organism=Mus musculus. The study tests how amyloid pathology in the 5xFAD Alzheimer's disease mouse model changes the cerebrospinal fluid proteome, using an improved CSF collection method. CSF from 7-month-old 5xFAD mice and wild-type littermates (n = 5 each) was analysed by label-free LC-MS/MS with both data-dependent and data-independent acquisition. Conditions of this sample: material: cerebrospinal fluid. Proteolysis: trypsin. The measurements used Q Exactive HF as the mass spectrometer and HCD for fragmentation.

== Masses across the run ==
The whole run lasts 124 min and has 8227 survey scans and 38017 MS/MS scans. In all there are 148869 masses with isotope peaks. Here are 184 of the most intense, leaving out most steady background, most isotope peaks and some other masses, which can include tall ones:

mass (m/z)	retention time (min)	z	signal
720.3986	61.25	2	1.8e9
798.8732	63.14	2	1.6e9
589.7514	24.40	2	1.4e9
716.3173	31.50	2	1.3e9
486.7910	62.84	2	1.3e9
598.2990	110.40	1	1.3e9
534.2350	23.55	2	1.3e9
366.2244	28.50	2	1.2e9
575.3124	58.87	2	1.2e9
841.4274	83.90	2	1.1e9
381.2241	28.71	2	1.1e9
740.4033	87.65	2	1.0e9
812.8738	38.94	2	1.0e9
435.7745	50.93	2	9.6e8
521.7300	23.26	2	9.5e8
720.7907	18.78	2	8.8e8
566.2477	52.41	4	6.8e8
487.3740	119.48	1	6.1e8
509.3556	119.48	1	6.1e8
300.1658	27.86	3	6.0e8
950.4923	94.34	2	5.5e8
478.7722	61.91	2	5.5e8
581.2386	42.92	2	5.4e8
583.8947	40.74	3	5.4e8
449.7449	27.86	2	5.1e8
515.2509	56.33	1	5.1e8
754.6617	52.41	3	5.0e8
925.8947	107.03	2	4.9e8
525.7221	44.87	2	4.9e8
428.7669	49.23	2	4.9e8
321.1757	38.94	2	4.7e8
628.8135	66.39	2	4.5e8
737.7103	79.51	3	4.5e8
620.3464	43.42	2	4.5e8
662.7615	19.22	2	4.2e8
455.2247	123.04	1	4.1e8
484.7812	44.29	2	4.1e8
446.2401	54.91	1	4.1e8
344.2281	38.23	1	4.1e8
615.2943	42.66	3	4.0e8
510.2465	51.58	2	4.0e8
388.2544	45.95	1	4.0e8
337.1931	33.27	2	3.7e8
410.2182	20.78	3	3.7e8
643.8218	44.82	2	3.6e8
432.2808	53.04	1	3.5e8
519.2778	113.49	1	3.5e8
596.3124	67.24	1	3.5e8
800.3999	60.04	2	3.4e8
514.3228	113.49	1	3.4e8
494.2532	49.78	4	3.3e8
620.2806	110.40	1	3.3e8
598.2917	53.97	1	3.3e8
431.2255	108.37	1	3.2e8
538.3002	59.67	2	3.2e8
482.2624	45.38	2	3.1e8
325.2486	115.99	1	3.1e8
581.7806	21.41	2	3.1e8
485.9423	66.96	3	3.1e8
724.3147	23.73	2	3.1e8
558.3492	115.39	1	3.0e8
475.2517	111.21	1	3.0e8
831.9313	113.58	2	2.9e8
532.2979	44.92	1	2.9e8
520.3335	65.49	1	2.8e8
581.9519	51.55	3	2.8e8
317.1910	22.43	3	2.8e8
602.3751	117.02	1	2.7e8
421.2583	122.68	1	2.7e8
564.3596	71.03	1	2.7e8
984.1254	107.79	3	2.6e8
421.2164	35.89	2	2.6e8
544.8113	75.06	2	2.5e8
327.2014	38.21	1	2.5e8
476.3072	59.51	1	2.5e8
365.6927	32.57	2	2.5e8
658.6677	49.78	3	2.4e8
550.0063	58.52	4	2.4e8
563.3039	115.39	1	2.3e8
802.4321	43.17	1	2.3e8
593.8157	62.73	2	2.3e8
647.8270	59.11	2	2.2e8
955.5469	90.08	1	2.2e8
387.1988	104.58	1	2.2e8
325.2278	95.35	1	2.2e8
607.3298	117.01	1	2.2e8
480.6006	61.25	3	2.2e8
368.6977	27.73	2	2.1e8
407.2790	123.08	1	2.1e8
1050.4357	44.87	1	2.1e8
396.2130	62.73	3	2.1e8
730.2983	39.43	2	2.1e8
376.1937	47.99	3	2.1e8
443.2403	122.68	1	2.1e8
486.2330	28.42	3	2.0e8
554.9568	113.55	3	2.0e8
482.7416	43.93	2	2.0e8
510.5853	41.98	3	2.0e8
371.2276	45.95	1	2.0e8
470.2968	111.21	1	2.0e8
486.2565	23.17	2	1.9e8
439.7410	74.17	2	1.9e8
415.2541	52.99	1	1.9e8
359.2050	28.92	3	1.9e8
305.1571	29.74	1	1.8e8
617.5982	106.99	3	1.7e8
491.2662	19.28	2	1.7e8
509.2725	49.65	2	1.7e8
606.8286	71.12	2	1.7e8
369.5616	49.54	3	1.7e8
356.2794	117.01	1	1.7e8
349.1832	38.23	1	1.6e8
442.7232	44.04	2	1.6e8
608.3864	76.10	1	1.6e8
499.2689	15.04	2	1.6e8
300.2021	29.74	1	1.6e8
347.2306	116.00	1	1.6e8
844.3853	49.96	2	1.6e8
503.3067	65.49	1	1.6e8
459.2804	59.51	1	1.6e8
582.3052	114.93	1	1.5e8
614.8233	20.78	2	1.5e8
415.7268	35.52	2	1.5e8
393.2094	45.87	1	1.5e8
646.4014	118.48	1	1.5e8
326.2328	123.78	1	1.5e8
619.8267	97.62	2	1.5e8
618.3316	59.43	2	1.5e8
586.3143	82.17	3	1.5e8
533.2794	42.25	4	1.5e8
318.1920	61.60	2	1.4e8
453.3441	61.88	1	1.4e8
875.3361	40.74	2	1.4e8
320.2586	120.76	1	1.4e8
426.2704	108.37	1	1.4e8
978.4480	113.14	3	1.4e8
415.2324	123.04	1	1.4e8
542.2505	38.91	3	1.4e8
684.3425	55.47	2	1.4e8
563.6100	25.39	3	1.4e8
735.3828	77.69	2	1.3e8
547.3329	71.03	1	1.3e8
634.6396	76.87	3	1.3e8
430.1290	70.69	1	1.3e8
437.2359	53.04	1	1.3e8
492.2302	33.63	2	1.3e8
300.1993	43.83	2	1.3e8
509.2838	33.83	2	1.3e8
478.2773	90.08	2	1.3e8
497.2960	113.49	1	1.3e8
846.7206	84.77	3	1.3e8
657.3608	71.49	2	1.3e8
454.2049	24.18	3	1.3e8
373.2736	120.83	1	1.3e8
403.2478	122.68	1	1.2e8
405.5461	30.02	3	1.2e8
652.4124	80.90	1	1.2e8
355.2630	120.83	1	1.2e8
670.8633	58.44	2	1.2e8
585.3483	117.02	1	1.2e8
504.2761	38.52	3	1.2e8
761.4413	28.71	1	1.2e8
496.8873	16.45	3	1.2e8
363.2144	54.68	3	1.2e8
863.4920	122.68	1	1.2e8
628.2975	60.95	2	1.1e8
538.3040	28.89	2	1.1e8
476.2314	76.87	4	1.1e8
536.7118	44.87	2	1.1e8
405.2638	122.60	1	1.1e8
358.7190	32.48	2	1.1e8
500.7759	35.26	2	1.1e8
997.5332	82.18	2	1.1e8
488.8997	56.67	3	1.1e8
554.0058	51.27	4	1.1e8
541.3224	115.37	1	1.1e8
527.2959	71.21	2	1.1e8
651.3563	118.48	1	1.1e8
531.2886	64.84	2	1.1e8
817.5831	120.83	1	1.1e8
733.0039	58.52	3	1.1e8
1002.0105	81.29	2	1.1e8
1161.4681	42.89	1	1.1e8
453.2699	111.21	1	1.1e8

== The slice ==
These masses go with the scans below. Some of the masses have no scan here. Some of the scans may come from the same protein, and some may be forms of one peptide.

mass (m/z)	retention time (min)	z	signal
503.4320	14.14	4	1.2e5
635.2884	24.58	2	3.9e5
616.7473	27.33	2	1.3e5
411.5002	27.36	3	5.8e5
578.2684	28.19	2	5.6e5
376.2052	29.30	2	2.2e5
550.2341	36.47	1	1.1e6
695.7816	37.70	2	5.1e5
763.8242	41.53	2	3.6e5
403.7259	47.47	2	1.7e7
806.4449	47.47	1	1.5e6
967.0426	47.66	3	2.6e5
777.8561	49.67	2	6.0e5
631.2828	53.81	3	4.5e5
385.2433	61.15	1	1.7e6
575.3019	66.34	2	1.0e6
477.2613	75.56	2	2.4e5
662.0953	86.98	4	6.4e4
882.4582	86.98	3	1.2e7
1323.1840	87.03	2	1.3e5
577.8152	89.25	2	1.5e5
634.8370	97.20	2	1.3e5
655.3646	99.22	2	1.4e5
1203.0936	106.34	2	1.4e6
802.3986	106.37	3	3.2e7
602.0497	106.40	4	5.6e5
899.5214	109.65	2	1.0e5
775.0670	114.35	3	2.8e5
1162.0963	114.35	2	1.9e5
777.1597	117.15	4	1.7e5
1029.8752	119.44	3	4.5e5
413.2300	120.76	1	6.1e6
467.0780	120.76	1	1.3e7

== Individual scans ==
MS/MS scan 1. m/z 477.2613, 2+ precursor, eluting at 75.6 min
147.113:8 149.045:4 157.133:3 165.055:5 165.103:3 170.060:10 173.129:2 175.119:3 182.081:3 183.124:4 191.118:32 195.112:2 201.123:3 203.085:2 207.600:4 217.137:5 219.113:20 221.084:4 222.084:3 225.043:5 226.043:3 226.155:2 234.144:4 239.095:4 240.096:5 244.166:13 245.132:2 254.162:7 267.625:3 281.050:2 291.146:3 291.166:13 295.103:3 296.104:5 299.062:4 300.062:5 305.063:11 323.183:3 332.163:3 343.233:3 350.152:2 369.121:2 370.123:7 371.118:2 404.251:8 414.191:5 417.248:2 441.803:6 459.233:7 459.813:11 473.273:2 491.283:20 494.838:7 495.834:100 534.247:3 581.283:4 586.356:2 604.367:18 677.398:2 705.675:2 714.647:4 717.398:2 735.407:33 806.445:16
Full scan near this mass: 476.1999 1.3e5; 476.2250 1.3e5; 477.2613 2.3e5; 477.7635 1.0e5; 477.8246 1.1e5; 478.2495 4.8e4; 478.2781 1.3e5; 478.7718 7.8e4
Rank 1: FAMLSLGSK (firm)
Source protein: Alpha-1-antitrypsin 1-3 (Serpina1c, Q00896) (or a close relative)
Identified fragments: 735.407 = y7 | 191.118 = a2 | 491.283 = y5 | 219.113 = b2 | 604.367 = y6 | 806.445 = y8 | 291.166 = y3 | 404.251 = y4 | 147.113 = y1 | 234.144 = y2 | 332.163 = internal MLS | 586.356 = y6-H2O | 473.273 = y5-H2O | 350.152 = b3 | 717.398 = y7-H2O

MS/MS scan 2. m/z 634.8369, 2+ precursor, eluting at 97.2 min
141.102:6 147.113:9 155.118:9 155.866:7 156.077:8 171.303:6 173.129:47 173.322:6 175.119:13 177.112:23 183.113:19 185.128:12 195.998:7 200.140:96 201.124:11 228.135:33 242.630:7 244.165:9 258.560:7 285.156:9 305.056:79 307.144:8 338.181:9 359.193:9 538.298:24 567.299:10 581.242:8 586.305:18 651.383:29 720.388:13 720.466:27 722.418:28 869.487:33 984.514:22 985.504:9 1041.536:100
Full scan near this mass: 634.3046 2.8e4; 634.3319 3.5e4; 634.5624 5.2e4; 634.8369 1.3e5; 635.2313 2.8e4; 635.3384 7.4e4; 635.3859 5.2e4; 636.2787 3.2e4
Rank 1: NLGDFAISLYR (firm)
Source protein: Alpha-1-antitrypsin 1-3 (Serpina1c, Q00896) (or a close relative)
Identified fragments: 1041.536 = y9 | 200.140 = a2 | 173.129 = internal IS-CO | 228.135 = b2 | 869.487 = y7 | 651.383 = y5 | 722.418 = y6 | 538.298 = y4 | 984.514 = y8 | 183.113 = internal IS-H2O | 175.119 = y1 | 185.128 = internal AI | 201.124 = internal IS | 338.181 = y2 | 285.156 = b3

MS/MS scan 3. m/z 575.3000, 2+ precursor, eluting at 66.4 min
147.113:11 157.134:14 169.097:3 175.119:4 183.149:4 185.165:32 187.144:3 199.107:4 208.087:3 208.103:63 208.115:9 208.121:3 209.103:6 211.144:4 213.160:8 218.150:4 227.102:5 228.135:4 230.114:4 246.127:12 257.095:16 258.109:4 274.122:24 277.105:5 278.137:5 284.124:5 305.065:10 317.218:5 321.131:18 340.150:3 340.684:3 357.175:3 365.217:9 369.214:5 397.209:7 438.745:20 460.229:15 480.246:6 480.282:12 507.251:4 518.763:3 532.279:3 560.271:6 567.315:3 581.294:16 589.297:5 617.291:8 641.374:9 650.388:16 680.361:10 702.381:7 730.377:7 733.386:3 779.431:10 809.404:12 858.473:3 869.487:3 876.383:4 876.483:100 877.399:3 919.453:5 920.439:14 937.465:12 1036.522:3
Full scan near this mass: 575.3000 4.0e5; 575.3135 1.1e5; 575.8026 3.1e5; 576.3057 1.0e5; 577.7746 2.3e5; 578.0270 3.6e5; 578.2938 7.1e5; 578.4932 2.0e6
Rank 1: LC[Carbamidomethyl]PEGLYGIK (good)
Source protein: Multiple epidermal growth factor-like domains protein 10 (Megf10, Q6DIB5)
Identified fragments: 876.483 = y8 | 274.122 = b2 | 438.745 = y8++ | 650.388 = y6 | 246.127 = a2 | 480.282 = y4 | 147.113 = y1 | 779.431 = y7 | 617.291 = internal PEGLYG | 397.209 = internal PEGL | 560.271 = internal PEGLY | 284.124 = internal PEG | 317.218 = y3 | 858.473 = y8-H2O | 1036.522 = y9 | 518.763 = y9++
Probably mixed in: LVQEVTDFAK, charge 2, m/z 575.31; its peaks: 213.160 = b2 | 218.150 = y2 | 365.217 = y3 | 480.246 = y4 | 581.294 = y5 | 680.361 = y6 | 809.404 = y7 | 937.465 = y8

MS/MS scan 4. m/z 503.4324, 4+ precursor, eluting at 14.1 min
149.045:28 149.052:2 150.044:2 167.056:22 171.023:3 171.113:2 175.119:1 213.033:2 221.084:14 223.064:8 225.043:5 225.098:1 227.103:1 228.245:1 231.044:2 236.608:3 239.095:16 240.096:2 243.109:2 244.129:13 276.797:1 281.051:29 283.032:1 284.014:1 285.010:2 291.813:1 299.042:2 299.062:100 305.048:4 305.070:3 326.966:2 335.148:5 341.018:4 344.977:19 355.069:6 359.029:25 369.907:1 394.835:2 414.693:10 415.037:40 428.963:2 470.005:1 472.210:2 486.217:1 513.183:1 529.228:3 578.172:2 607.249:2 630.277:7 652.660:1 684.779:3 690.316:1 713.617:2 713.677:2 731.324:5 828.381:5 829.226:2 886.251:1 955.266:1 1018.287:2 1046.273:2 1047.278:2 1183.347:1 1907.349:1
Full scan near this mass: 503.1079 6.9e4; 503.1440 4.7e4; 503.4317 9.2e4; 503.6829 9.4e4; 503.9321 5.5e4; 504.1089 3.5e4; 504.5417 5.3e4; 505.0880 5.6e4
Rank 1: C[Pyro-carbamidomethyl]DC[Carbamidomethyl]SHADGC[Carbamidomethyl]HPTTGHC[Carbamidomethyl]R (speculative)
Source protein: Multiple epidermal growth factor-like domains protein 10 (Megf10, Q6DIB5), if the peptide is right
Identified fragments: 414.693 = y7++ | 630.277 = y5 | 335.148 = y2 | 828.381 = y7 | 731.324 = y6 | 684.779 = y12++ | 529.228 = y4 | 236.608 = y3++ | 394.835 = y10+++ | 829.226 = b7 | 1018.287 = a9 | 472.210 = y3 | 1047.278 = b9 iso1 | 1046.273 = b9 | 231.044 = a2 | 175.119 = y1 | 276.797 = y7+++ | 886.251 = b8 | 1183.347 = b10

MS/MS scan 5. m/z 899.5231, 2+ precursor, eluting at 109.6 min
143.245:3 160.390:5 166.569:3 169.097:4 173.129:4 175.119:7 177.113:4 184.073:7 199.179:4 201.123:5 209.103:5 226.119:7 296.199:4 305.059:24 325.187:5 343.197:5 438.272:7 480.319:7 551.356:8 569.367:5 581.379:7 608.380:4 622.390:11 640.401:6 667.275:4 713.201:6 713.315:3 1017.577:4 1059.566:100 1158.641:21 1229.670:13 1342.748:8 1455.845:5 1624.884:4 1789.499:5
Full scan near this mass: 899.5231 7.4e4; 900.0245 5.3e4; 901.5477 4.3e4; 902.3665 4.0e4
Rank 1: AATVLLAVPYSMPPIVR (good)
Source protein: a variant or close relative of Alpha-1-antitrypsin 1-3 (Serpina1c, Q00896)
Identified fragments: 1059.566 = y9 | 1158.641 = y10 | 1229.670 = y11 | 622.390 = b7-H2O | 1342.748 = y12 | 551.356 = b6-H2O | 226.119 = b3-H2O | 175.119 = y1 | 581.379 = y5 | 438.272 = b5-H2O | 640.401 = b7 | 325.187 = b4-H2O | 569.367 = b6 | 343.197 = b4 | 201.123 = internal TV | 1455.845 = y13 | 173.129 = internal TV-CO

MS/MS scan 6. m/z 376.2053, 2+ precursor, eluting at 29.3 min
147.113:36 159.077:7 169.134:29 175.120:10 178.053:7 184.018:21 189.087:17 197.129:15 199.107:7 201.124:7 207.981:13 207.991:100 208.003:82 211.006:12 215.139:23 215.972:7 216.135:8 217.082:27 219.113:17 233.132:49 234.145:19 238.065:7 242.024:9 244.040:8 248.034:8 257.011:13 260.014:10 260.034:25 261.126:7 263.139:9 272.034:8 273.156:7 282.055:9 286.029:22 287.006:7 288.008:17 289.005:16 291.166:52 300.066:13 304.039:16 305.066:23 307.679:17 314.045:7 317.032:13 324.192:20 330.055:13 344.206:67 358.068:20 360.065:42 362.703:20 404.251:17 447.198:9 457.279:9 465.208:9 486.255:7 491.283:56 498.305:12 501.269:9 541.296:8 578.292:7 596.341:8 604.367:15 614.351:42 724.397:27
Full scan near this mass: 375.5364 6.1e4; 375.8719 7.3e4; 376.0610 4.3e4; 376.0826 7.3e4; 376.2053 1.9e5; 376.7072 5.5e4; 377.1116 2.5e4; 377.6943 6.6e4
Relative to scan 1, this peptide measures about 202.11 Da lighter. Recurring here: scan 1's y1, y2, y3, y4, y5 and y6.
Rank 1: M[Oxidation]LSLGSK (firm)
Source protein: Alpha-1-antitrypsin 1-3 (Serpina1c, Q00896) (or a close relative)
Identified fragments: 344.206 = parent-CH4SO++ | 491.283 = y5 | 291.166 = y3 | 233.132 = a2 | 147.113 = y1 | 234.145 = y2 | 404.251 = y4 | 197.129 = b2-CH4SO | 604.367 = y6 | 541.296 = b6-CH4SO | 216.135 = y2-H2O | 273.156 = y3-H2O | 261.126 = b2

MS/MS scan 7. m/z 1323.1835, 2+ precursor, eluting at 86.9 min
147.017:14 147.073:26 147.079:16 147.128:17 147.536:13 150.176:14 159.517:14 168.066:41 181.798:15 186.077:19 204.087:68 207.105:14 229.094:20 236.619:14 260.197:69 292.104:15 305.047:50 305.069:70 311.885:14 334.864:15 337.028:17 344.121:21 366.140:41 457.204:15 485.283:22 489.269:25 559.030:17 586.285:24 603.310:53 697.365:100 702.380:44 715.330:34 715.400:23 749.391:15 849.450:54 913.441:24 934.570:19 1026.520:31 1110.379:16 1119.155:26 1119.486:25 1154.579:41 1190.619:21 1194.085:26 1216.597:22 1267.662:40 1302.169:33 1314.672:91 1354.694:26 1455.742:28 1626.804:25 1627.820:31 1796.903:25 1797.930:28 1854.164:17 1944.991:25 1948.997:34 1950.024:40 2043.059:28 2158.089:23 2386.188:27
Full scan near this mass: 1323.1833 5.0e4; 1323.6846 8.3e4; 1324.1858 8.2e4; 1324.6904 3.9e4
Rank 1: TLNRPDSELQLSTGNGLFVNNDLK (firm)
Source protein: Alpha-1-antitrypsin 1-3 (Serpina1c, Q00896) (or a close relative)
Identified fragments: 697.365 = b6 | 1314.672 = parent-NH3++ | 260.197 = y2 | 849.450 = y7 | 603.310 = y5 | 702.380 = y6 | 1154.579 = b10 | 1267.662 = b11 | 1948.997 = y18 | 1026.520 = b9 | 1627.820 = b15 iso1 | 1455.742 = b13 | 2043.059 = b19 | 2386.188 = b22 | 1354.694 = b12 | 1796.903 = b17 | 489.269 = y4 | 1626.804 = b15 | 586.285 = y5-NH3 | 913.441 = b8 | 485.283 = b4 | 1190.619 = y11 | 344.121 = internal NND | 229.094 = internal NN | 457.204 = internal NNDL

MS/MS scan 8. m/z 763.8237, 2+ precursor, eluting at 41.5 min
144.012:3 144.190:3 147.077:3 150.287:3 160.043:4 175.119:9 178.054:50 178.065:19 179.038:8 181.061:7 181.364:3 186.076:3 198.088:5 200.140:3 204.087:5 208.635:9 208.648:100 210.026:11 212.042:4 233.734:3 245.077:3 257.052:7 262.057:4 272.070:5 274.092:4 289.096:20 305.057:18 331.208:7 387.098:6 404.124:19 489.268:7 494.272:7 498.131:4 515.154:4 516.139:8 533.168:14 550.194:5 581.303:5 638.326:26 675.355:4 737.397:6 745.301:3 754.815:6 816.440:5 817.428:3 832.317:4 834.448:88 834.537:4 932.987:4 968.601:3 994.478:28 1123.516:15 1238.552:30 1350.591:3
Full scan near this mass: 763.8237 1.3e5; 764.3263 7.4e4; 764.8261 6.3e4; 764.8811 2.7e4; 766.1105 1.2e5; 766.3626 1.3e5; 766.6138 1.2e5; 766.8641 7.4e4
Rank 1: C[Carbamidomethyl]QDEC[Carbamidomethyl]PVGSYGVR (firm)
Source protein: Multiple epidermal growth factor-like domains protein 10 (Megf10, Q6DIB5)
Identified fragments: 834.448 = y8 | 1238.552 = y11 | 994.478 = y9 | 638.326 = y6 | 289.096 = b2 | 404.124 = b3 | 1123.516 = y10 | 533.168 = b4 | 175.119 = y1 | 516.139 = b4-NH3 | 331.208 = y3 | 494.272 = y4 | 387.098 = b3-NH3 | 737.397 = y7 | 754.815 = parent-H2O++ | 272.070 = b2-NH3 | 816.440 = y8-H2O | 581.303 = y5 | 515.154 = b4-H2O | 817.428 = y8-NH3 | 245.077 = internal DE

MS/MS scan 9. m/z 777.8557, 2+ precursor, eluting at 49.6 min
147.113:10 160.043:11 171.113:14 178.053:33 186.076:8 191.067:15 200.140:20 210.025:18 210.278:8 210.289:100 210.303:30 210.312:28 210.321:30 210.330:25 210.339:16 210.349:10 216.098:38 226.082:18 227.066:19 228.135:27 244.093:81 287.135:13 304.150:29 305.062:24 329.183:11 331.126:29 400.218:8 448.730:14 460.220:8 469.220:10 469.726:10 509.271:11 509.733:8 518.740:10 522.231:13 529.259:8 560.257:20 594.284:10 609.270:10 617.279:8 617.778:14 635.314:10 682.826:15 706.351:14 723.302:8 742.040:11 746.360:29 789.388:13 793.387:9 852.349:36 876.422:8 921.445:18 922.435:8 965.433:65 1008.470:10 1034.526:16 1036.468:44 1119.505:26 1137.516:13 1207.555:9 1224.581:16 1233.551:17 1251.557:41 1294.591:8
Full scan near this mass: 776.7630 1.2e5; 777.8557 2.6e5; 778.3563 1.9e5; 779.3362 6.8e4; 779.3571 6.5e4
Rank 1: DQSPASHEIATNLGD (firm)
Source protein: Alpha-1-antitrypsin 1-3 (Serpina1c, Q00896) (or a close relative)
Identified fragments: 244.093 = b2 | 965.433 = b9 | 1036.468 = b10 | 1251.557 = b12 | 216.098 = a2 | 852.349 = b8 | 331.126 = b3 | 304.150 = y3 | 228.135 = internal NL | 1119.505 = b11-H2O | 560.257 = b11-H2O++ | 200.140 = internal NL-CO | 227.066 = b2-NH3 | 226.082 = b2-H2O | 1233.551 = b12-H2O | 1224.581 = y12 | 191.067 = y2 | 682.826 = b13++ | 171.113 = internal LG | 522.231 = internal PASHE | 1137.516 = b11 | 287.135 = internal ATN | 329.183 = internal TNL | 1008.470 = a10 | 518.740 = b10++ | 635.314 = internal PASHEI | 1207.555 = y12-NH3 | 723.302 = b7 | 1294.591 = y13-NH3 | 617.279 = b12-H2O++ | 509.733 = b10-H2O++ | 400.218 = internal IATN

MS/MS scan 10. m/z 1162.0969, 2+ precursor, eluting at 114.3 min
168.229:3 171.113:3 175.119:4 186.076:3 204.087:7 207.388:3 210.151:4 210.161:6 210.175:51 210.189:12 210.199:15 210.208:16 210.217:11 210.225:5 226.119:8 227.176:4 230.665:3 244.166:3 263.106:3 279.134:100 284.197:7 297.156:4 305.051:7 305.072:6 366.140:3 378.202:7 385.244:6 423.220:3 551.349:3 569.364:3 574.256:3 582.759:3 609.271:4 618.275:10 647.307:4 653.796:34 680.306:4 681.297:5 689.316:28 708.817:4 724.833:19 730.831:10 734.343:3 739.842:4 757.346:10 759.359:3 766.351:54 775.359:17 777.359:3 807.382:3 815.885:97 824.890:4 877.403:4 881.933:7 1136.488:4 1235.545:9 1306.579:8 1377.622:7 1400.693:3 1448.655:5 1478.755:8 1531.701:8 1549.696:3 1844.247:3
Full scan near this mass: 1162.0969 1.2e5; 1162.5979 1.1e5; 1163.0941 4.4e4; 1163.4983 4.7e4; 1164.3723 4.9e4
Rank 1: AVLTM[Oxidation]DETGTEAAAATVLLAVPY (firm)
Source protein: a variant or close relative of Alpha-1-antitrypsin 1-3 (Serpina1c, Q00896)
Identified fragments: 279.134 = y2 | 1235.545 = b12 | 1531.701 = b16-H2O | 1306.579 = b13 | 378.202 = y3 | 1377.622 = b14 | 284.197 = b3 | 385.244 = b4 | 1448.655 = b15 | 877.403 = b8 | 647.307 = b6 | 171.113 = b2 | 1549.696 = b16

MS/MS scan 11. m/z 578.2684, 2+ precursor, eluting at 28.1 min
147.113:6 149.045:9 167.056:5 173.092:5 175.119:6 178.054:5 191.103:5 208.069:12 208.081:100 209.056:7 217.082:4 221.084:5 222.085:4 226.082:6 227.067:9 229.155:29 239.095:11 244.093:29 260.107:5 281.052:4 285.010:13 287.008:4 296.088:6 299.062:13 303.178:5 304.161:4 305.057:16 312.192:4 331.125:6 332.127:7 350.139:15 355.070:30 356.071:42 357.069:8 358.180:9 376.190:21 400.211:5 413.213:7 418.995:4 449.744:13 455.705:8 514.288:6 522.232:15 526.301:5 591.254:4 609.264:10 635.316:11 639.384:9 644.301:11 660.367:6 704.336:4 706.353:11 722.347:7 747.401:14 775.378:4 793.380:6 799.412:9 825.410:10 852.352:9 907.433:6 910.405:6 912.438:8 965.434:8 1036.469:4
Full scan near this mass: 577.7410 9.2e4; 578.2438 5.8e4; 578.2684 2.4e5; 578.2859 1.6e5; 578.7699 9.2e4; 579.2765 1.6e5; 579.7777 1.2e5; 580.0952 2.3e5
Against scan 9, the neutral mass is about 399.17 Da lighter. The peaks in common include that scan's b2, b3, b8, b9 and b10. Moved by the same mass: that scan's y12 to 825.410 (y8 here).
Rank 1: DQSPASHEIAT (firm)
Source protein: Alpha-1-antitrypsin 1-3 (Serpina1c, Q00896) (or a close relative)
Identified fragments: 244.093 = b2 | 825.410 = y8 | 227.067 = b2-NH3 | 852.352 = b8 | 965.434 = b9 | 912.438 = y9 | 413.213 = y8++ | 331.125 = b3 | 226.082 = b2-H2O | 173.092 = y2-H2O | 191.103 = y2 | 1036.469 = b10

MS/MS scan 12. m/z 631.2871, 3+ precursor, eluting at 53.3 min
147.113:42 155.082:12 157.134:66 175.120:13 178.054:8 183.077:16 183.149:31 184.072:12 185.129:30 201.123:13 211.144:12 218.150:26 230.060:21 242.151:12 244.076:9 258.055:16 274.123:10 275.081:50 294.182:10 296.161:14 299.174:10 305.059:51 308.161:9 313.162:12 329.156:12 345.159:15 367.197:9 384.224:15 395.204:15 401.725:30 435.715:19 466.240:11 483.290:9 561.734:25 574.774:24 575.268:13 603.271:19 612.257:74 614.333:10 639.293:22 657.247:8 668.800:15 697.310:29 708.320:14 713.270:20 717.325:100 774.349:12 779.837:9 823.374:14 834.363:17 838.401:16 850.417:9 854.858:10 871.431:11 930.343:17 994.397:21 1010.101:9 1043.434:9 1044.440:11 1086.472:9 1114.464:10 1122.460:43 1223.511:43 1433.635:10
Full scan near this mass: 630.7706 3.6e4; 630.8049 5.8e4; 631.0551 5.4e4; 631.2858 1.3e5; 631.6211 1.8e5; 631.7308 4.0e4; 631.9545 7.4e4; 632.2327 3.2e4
Rank 1: ALC[Carbamidomethyl]NPITGAC[Carbamidomethyl]HC[Carbamidomethyl]AAGYR (firm)
Source protein: Multiple epidermal growth factor-like domains protein 10 (Megf10, Q6DIB5)
Identified fragments: 717.325 = y13++ | 612.257 = y11++ | 157.134 = a2 | 275.081 = internal C[Carbamidomethyl]N | 1223.511 = y11 | 1122.460 = y10 | 183.149 = internal PI-CO | 185.129 = b2 | 697.310 = y6 | 561.734 = y10++ | 994.397 = y8 | 834.363 = y7 | 395.204 = y3 | 668.800 = y12++ | 345.159 = b3 | 708.320 = y13-H2O++ | 175.120 = y1 | 774.349 = y14++ | 211.144 = internal PI | 466.240 = y4 | 1433.635 = y13 | 274.123 = internal LC[Carbamidomethyl]

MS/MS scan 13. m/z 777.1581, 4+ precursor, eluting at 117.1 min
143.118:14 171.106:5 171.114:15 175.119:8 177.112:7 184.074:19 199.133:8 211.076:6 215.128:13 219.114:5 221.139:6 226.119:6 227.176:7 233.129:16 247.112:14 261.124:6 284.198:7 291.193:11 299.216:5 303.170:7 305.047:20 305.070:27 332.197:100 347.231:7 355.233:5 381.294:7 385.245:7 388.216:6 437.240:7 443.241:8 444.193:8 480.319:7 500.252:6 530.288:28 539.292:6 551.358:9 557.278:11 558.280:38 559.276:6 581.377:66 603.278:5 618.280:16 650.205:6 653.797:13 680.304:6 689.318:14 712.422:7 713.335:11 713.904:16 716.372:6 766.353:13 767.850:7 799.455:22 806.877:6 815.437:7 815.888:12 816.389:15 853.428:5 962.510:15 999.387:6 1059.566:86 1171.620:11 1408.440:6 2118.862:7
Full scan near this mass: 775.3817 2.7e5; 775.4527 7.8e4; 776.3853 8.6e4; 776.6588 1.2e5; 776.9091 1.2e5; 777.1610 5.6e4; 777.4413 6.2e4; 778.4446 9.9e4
Rank 1: AVLTM[Oxidation]DETGTEAAAATVLLAVPYSMPPIVR selected as M+2 (good)
Source protein: a variant or close relative of Alpha-1-antitrypsin 1-3 (Serpina1c, Q00896)
Identified fragments: 1059.566 = y9 | 581.377 = y5 | 530.288 = y9++ | 799.455 = y7 | 962.510 = y8 | 171.114 = b2 | 143.118 = a2 | 291.193 = y5++ | 175.119 = y1 | 712.422 = y6 | 284.198 = b3 | 385.245 = b4

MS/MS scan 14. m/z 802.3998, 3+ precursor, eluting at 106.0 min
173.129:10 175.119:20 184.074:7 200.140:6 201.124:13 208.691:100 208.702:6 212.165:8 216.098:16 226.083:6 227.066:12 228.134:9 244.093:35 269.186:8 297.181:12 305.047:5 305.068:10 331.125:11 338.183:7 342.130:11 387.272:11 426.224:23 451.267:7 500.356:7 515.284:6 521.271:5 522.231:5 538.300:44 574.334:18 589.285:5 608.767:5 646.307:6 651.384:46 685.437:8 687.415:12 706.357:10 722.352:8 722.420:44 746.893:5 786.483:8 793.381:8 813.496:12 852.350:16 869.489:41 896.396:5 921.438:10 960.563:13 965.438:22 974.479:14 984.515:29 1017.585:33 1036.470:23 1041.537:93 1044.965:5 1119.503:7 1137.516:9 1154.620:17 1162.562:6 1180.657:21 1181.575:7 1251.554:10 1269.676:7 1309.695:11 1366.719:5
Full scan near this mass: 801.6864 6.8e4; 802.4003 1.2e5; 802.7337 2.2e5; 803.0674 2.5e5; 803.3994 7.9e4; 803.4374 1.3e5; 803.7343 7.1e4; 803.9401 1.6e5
Relative to scan 9, the neutral mass is about 850.48 Da heavier. Shared peaks include scan 9's b2, b3, b8, b9, b10, b11 and b12. Shifted by that mass: scan 9's y2 to 1041.537 (y9 here), y3 to 1154.620 (y10 here).
Rank 1: DQSPASHEIATNLGDFAISLYR (firm)
Source protein: Alpha-1-antitrypsin 1-3 (Serpina1c, Q00896) (or a close relative)
Identified fragments: 1041.537 = y9 | 651.384 = y5 | 538.300 = y4 | 722.420 = y6 | 869.489 = y7 | 244.093 = b2 | 984.515 = y8 | 1036.470 = b10 | 965.438 = b9 | 175.119 = y1 | 1154.620 = y10 | 852.350 = b8 | 216.098 = a2 | 201.124 = internal IS | 227.066 = b2-NH3 | 331.125 = b3 | 1251.554 = b12 | 173.129 = internal IS-CO | 228.134 = internal NL | 1137.516 = b11 | 338.183 = y2 | 1119.503 = b11-H2O | 451.267 = y3 | 226.083 = b2-H2O | 200.140 = internal NL-CO | 521.271 = y9++ | 522.231 = internal PASHE

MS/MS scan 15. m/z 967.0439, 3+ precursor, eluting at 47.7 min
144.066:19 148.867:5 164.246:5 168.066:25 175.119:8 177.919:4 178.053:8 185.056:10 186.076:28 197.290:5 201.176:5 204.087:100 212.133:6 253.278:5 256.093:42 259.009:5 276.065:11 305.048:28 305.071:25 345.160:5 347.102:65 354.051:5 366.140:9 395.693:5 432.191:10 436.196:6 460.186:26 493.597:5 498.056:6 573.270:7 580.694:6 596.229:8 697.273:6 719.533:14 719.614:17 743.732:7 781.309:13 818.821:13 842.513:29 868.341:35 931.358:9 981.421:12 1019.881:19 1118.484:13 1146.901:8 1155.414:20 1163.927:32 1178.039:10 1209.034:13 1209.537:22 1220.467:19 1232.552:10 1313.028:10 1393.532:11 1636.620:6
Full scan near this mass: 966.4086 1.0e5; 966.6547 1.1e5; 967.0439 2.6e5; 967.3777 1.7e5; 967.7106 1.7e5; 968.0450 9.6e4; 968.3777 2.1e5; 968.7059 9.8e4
Rank 1: DC[Carbamidomethyl]ALIC[Carbamidomethyl]QC[Carbamidomethyl]QNGADC[Carbamidomethyl]DHISGQC[Carbamidomethyl]TC[Carbamidomethyl]R (firm)
Source protein: Multiple epidermal growth factor-like domains protein 10 (Megf10, Q6DIB5)
Identified fragments: 347.102 = b3 | 868.341 = y7 | 1163.927 = y19++ | 460.186 = b4 | 1155.414 = y19-NH3++ | 1019.881 = y17++ | 1220.467 = y20++ | 1118.484 = y9 | 781.309 = y6 | 818.821 = y14++ | 981.421 = y8 | 276.065 = b2 | 1393.532 = y11 | 432.191 = a4 | 931.358 = y16-NH3++ | 596.229 = y4 | 175.119 = y1 | 573.270 = b5 | 697.273 = y11++ | 1636.620 = y14 | 436.196 = y3 | 345.160 = internal C[Carbamidomethyl]AL

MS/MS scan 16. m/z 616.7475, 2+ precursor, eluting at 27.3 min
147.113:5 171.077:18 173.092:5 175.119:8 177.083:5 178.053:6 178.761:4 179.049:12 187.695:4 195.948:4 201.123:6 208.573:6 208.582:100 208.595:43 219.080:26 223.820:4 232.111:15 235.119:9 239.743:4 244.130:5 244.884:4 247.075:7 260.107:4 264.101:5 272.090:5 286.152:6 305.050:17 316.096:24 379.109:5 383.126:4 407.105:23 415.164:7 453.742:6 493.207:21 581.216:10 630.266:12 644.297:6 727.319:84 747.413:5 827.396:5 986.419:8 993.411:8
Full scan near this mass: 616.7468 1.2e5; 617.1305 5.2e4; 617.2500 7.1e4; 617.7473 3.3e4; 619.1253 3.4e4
Rank 1: DMC[Carbamidomethyl]VPHC[Carbamidomethyl]ADK (firm)
Source protein: Multiple epidermal growth factor-like domains protein 10 (Megf10, Q6DIB5)
Identified fragments: 727.319 = y6 | 219.080 = a2 | 407.105 = b3 | 493.207 = y4 | 630.266 = y5 | 581.216 = internal PHC[Carbamidomethyl]AD | 986.419 = y8 | 247.075 = b2 | 244.130 = y2-H2O | 379.109 = a3 | 147.113 = y1

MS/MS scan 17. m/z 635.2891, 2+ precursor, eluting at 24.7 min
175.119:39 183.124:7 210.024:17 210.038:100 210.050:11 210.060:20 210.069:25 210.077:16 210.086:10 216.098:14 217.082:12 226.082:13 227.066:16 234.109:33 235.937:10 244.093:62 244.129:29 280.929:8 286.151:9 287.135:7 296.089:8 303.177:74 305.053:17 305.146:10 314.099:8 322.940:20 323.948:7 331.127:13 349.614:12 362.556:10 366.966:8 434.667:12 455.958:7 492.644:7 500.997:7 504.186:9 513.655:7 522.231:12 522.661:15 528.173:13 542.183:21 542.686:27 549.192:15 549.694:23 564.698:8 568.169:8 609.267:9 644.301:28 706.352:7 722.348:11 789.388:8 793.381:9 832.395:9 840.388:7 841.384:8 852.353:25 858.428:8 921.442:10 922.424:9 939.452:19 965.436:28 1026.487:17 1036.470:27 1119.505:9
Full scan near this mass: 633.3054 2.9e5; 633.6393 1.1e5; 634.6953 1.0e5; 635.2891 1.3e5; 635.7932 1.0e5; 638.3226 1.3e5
Against scan 11, this peptide measures about 114.04 Da heavier. The peaks in common include that scan's b2, b3, b8, b9 and b10. Shifted by that mass: that scan's y2 to 305.146 (y3 here), y8 to 939.452 (y9 here), y9 to 1026.487 (y10 here).
Rank 1: DQSPASHEIATN (fair)
Source protein: Alpha-1-antitrypsin 1-3 (Serpina1c, Q00896) (or a close relative), if the peptide is right
Identified fragments: 244.093 = b2 | 234.109 = y2 | 965.436 = b9 | 1036.470 = b10 | 852.353 = b8 | 939.452 = y9 | 1026.487 = y10 | 227.066 = b2-NH3 | 216.098 = a2 | 226.082 = b2-H2O | 331.127 = b3 | 522.231 = internal PASHE | 217.082 = y2-NH3 | 921.442 = y9-H2O | 305.146 = y3 | 922.424 = y9-NH3 | 1119.505 = b11-H2O | 314.099 = b3-NH3 | 287.135 = y3-H2O

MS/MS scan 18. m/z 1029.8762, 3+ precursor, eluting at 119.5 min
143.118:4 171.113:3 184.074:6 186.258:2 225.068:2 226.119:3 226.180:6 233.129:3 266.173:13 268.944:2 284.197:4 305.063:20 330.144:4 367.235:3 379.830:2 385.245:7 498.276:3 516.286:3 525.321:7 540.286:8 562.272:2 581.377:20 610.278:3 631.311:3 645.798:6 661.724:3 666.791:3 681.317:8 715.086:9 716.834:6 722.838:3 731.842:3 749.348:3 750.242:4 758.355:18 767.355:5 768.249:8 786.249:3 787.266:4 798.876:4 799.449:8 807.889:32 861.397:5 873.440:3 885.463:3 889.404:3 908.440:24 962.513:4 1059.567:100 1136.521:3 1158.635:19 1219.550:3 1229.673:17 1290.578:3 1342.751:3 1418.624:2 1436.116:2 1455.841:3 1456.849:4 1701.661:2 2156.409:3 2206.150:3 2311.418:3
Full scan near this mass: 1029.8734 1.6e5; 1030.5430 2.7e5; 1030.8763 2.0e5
Relative to scan 5, this peptide measures about 1289.58 Da heavier. Shared peaks include that scan's y5, y9, y10, y11, y12 and y13.
Rank 1: AVLTMDETGTEAAAATVLLAVPYSMPPIVR (firm)
Source protein: a variant or close relative of Alpha-1-antitrypsin 1-3 (Serpina1c, Q00896)
Identified fragments: 1059.567 = y9 | 581.377 = y5 | 1158.635 = y10 | 1229.673 = y11 | 799.449 = y7 | 385.245 = b4 | 861.397 = b8 | 284.197 = b3 | 962.513 = y8 | 143.118 = a2 | 1456.849 = y13 iso1 | 1219.550 = b12 | 1342.751 = y12 | 1455.841 = y13 | 367.235 = b4-H2O | 1290.578 = b13 | 498.276 = b5-H2O | 171.113 = b2 | 631.311 = b6 | 516.286 = b5

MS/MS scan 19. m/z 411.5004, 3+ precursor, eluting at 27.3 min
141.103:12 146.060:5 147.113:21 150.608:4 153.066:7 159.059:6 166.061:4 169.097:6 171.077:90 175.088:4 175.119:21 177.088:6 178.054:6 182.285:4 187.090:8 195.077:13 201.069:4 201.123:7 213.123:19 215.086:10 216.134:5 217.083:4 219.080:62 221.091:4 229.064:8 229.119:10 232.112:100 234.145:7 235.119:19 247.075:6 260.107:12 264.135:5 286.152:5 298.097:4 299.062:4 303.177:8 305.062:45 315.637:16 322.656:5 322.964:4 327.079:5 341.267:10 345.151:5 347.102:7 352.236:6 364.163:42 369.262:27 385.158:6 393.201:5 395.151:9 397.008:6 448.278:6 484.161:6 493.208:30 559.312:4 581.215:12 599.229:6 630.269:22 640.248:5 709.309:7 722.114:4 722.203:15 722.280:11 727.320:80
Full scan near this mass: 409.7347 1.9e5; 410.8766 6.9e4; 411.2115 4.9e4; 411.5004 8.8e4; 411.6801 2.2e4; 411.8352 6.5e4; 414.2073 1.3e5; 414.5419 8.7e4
Same neutral mass as scan 16, in a different charge state and at about the same time. Shared peaks include scan 16's b2, y1, y4, y5 and y6.
Rank 1: DMC[Carbamidomethyl]VPHC[Carbamidomethyl]ADK (firm)
Source protein: Multiple epidermal growth factor-like domains protein 10 (Megf10, Q6DIB5)
Identified fragments: 727.320 = y6 | 219.080 = a2 | 364.163 = y6++ | 493.208 = y4 | 630.269 = y5 | 147.113 = y1 | 315.637 = y5++ | 581.215 = internal PHC[Carbamidomethyl]AD | 722.280 = b6-H2O | 395.151 = internal PHC[Carbamidomethyl] | 229.064 = b2-H2O | 709.309 = y6-H2O | 347.102 = internal C[Carbamidomethyl]AD | 484.161 = internal HC[Carbamidomethyl]AD | 247.075 = b2

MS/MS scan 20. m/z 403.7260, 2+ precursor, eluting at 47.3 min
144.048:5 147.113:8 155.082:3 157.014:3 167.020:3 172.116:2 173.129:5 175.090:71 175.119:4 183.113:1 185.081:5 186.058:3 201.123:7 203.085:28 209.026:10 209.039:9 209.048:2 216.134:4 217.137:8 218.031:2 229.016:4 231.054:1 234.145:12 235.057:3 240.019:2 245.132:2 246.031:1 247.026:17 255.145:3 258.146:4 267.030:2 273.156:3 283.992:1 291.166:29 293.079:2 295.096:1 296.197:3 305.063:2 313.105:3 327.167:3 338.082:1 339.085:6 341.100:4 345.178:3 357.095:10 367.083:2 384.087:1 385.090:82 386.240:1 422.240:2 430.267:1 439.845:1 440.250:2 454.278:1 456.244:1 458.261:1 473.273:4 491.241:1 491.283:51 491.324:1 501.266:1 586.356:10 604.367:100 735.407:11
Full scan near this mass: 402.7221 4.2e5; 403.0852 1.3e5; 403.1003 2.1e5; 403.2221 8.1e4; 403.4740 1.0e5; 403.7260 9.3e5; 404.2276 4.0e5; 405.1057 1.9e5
Against scan 1, the neutral mass is about 147.07 Da lighter. Shared peaks include scan 1's y1, y2, y3, y5, y6 and y7. Shifted by that mass: scan 1's b3 to 203.085 (b2 here).
Rank 1: AMLSLGSK (firm)
Source protein: Alpha-1-antitrypsin 1-3 (Serpina1c, Q00896) (or a close relative)
Identified fragments: 604.367 = y6 | 175.090 = a2 | 491.283 = y5 | 291.166 = y3 | 203.085 = b2 | 234.145 = y2 | 735.407 = y7 | 586.356 = y6-H2O | 147.113 = y1 | 217.137 = internal ML-CO | 201.123 = internal LS | 173.129 = internal LS-CO | 473.273 = y5-H2O | 258.146 = internal SLG | 216.134 = y2-H2O | 273.156 = y3-H2O | 345.178 = internal SLGS | 245.132 = internal ML | 386.240 = y4-H2O | 183.113 = internal LS-H2O

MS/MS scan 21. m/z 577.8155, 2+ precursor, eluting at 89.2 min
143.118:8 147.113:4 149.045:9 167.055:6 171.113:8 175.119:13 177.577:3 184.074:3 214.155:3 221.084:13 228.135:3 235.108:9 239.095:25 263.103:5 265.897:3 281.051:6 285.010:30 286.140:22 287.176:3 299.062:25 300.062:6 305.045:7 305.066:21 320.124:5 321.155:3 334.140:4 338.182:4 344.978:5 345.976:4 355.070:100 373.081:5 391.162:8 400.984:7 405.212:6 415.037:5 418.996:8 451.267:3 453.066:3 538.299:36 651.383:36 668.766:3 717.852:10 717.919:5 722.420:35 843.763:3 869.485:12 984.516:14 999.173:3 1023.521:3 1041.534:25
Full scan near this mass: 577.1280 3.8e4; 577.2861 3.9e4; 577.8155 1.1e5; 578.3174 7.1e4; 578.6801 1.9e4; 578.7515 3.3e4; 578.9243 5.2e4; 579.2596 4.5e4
Compared with scan 2, this peptide measures about 114.04 Da lighter. Recurring here: that scan's y1, y2, y4, y5, y6, y7, y8 and y9. Moved by the same mass: scan 2's b3 to 171.113 (b2 here).
Rank 1: LGDFAISLYR (firm)
Source protein: Alpha-1-antitrypsin 1-3 (Serpina1c, Q00896) (or a close relative)
Identified fragments: 538.299 = y4 | 651.383 = y5 | 722.420 = y6 | 1041.534 = y9 | 286.140 = b3 | 984.516 = y8 | 175.119 = y1 | 869.485 = y7 | 143.118 = a2 | 171.113 = b2 | 391.162 = internal GDFA | 320.124 = internal GDF | 338.182 = y2 | 334.140 = internal DFA | 1023.521 = y9-H2O | 451.267 = y3 | 321.155 = y2-NH3

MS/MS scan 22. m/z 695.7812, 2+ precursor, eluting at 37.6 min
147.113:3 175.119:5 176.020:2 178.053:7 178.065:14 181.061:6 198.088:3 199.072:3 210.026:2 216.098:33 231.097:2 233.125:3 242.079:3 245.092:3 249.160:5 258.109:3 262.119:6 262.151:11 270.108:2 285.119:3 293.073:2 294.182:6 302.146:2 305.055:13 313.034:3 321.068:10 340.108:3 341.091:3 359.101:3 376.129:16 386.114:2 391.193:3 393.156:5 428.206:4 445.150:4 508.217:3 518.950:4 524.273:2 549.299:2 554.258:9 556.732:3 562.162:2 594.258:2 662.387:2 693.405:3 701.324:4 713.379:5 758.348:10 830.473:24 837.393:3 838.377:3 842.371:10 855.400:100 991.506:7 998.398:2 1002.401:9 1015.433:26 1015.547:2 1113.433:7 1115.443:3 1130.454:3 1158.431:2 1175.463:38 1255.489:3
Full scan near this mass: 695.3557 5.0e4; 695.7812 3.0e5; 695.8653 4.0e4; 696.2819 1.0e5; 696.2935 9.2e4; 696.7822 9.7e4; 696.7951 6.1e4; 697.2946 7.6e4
Rank 1: SQC[Carbamidomethyl]C[Carbamidomethyl]PGFYESR (firm)
Source protein: Multiple epidermal growth factor-like domains protein 10 (Megf10, Q6DIB5)
Identified fragments: 855.400 = y7 | 1175.463 = y9 | 216.098 = b2 | 1015.433 = y8 | 376.129 = b3 | 262.151 = y2 | 758.348 = y6 | 321.068 = internal C[Carbamidomethyl]C[Carbamidomethyl] | 554.258 = y4 | 175.119 = y1 | 701.324 = y5 | 428.206 = y7++ | 838.377 = y7-NH3 | 198.088 = b2-H2O | 837.393 = y7-H2O | 391.193 = y3 | 359.101 = b3-NH3 | 199.072 = b2-NH3 | 508.217 = y8++ | 293.073 = internal C[Carbamidomethyl]C[Carbamidomethyl]-CO | 1158.431 = y9-NH3 | 594.258 = internal PGFYE | 998.398 = y8-NH3

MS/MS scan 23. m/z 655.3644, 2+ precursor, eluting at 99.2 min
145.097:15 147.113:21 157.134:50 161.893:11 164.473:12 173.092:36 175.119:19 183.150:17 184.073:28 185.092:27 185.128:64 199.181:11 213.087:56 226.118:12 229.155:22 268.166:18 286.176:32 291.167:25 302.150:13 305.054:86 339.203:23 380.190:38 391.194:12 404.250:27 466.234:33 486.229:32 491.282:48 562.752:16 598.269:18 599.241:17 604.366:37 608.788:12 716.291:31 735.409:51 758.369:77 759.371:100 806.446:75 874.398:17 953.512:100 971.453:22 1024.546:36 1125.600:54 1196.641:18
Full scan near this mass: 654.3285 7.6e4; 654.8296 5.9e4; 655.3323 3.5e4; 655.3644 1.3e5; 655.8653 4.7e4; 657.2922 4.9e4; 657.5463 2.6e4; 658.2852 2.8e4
Against scan 1, the neutral mass is about 356.21 Da heavier. Recurring here: scan 1's y1, y3, y4, y5, y6, y7 and y8.
Rank 1: IATAFAMLSLGSK (firm)
Source protein: Alpha-1-antitrypsin 1-3 (Serpina1c, Q00896) (or a close relative)
Identified fragments: 953.512 = y9 | 806.446 = y8 | 185.128 = b2 | 1125.600 = y11 | 735.409 = y7 | 157.134 = a2 | 491.282 = y5 | 604.366 = y6 | 1024.546 = y10 | 173.092 = internal AT | 286.176 = b3 | 404.250 = y4 | 291.167 = y3 | 339.203 = b4-H2O | 147.113 = y1 | 1196.641 = y12 | 268.166 = b3-H2O | 145.097 = internal AT-CO

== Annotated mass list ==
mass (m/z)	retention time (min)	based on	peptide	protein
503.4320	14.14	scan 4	C[Pyro-carbamidomethyl]DC[Carbamidomethyl]SHADGC[Carbamidomethyl]HPTTGHC[Carbamidomethyl]R (only a guess)	Megf10, if the peptide is right
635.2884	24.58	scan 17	DQSPASHEIATN (uncertain)	Serpina1c (or a close relative), if the peptide is right
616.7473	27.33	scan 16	DMC[Carbamidomethyl]VPHC[Carbamidomethyl]ADK	Megf10
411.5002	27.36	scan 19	DMC[Carbamidomethyl]VPHC[Carbamidomethyl]ADK	Megf10
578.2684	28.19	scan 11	DQSPASHEIAT	Serpina1c (or a close relative)
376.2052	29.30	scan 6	M[Oxidation]LSLGSK	Serpina1c (or a close relative)
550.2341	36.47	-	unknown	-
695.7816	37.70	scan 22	SQC[Carbamidomethyl]C[Carbamidomethyl]PGFYESR	Megf10
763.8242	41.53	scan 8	C[Carbamidomethyl]QDEC[Carbamidomethyl]PVGSYGVR	Megf10
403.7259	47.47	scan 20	AMLSLGSK	Serpina1c (or a close relative)
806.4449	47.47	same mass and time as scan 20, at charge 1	AMLSLGSK	Serpina1c (or a close relative)
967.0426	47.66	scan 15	DC[Carbamidomethyl]ALIC[Carbamidomethyl]QC[Carbamidomethyl]QNGADC[Carbamidomethyl]DHISGQC[Carbamidomethyl]TC[Carbamidomethyl]R	Megf10
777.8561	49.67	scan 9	DQSPASHEIATNLGD	Serpina1c (or a close relative)
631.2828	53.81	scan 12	ALC[Carbamidomethyl]NPITGAC[Carbamidomethyl]HC[Carbamidomethyl]AAGYR	Megf10
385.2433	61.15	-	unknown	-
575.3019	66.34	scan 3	LC[Carbamidomethyl]PEGLYGIK	Megf10
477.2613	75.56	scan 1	FAMLSLGSK	Serpina1c (or a close relative)
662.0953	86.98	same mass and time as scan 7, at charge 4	TLNRPDSELQLSTGNGLFVNNDLK	Serpina1c (or a close relative)
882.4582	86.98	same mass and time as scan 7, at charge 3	TLNRPDSELQLSTGNGLFVNNDLK	Serpina1c (or a close relative)
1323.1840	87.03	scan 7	TLNRPDSELQLSTGNGLFVNNDLK	Serpina1c (or a close relative)
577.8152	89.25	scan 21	LGDFAISLYR	Serpina1c (or a close relative)
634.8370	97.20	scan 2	NLGDFAISLYR	Serpina1c (or a close relative)
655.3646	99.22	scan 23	IATAFAMLSLGSK	Serpina1c (or a close relative)
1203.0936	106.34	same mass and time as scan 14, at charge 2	DQSPASHEIATNLGDFAISLYR	Serpina1c (or a close relative)
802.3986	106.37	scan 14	DQSPASHEIATNLGDFAISLYR	Serpina1c (or a close relative)
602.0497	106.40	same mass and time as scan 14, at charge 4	DQSPASHEIATNLGDFAISLYR	Serpina1c (or a close relative)
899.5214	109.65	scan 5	AATVLLAVPYSMPPIVR	a variant or close relative of Serpina1c
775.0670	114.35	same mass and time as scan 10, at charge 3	AVLTM[Oxidation]DETGTEAAAATVLLAVPY	a variant or close relative of Serpina1c
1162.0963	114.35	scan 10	AVLTM[Oxidation]DETGTEAAAATVLLAVPY	a variant or close relative of Serpina1c
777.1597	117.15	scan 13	AVLTM[Oxidation]DETGTEAAAATVLLAVPYSMPPIVR selected as M+2	a variant or close relative of Serpina1c
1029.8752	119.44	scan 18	AVLTMDETGTEAAAATVLLAVPYSMPPIVR	a variant or close relative of Serpina1c
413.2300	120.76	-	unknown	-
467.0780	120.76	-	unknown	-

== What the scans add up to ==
- Scans 1, 2, 5, 6, 7, 9, 10, 11, 13, 14, 18, 20, 21 and 23: 13 peptides of Alpha-1-antitrypsin 1-3 (Serpina1c, Q00896) or of its close relatives. Scan 17 may belong here too.
- Scans 3, 8, 12, 15, 16, 19 and 22: 6 peptides of Multiple epidermal growth factor-like domains protein 10 (Megf10, Q6DIB5). These scans cover residues 92-112, 158-174, 307-319, 354-363 and 754-777 of its 1147 residues. Scan 4 may belong here too.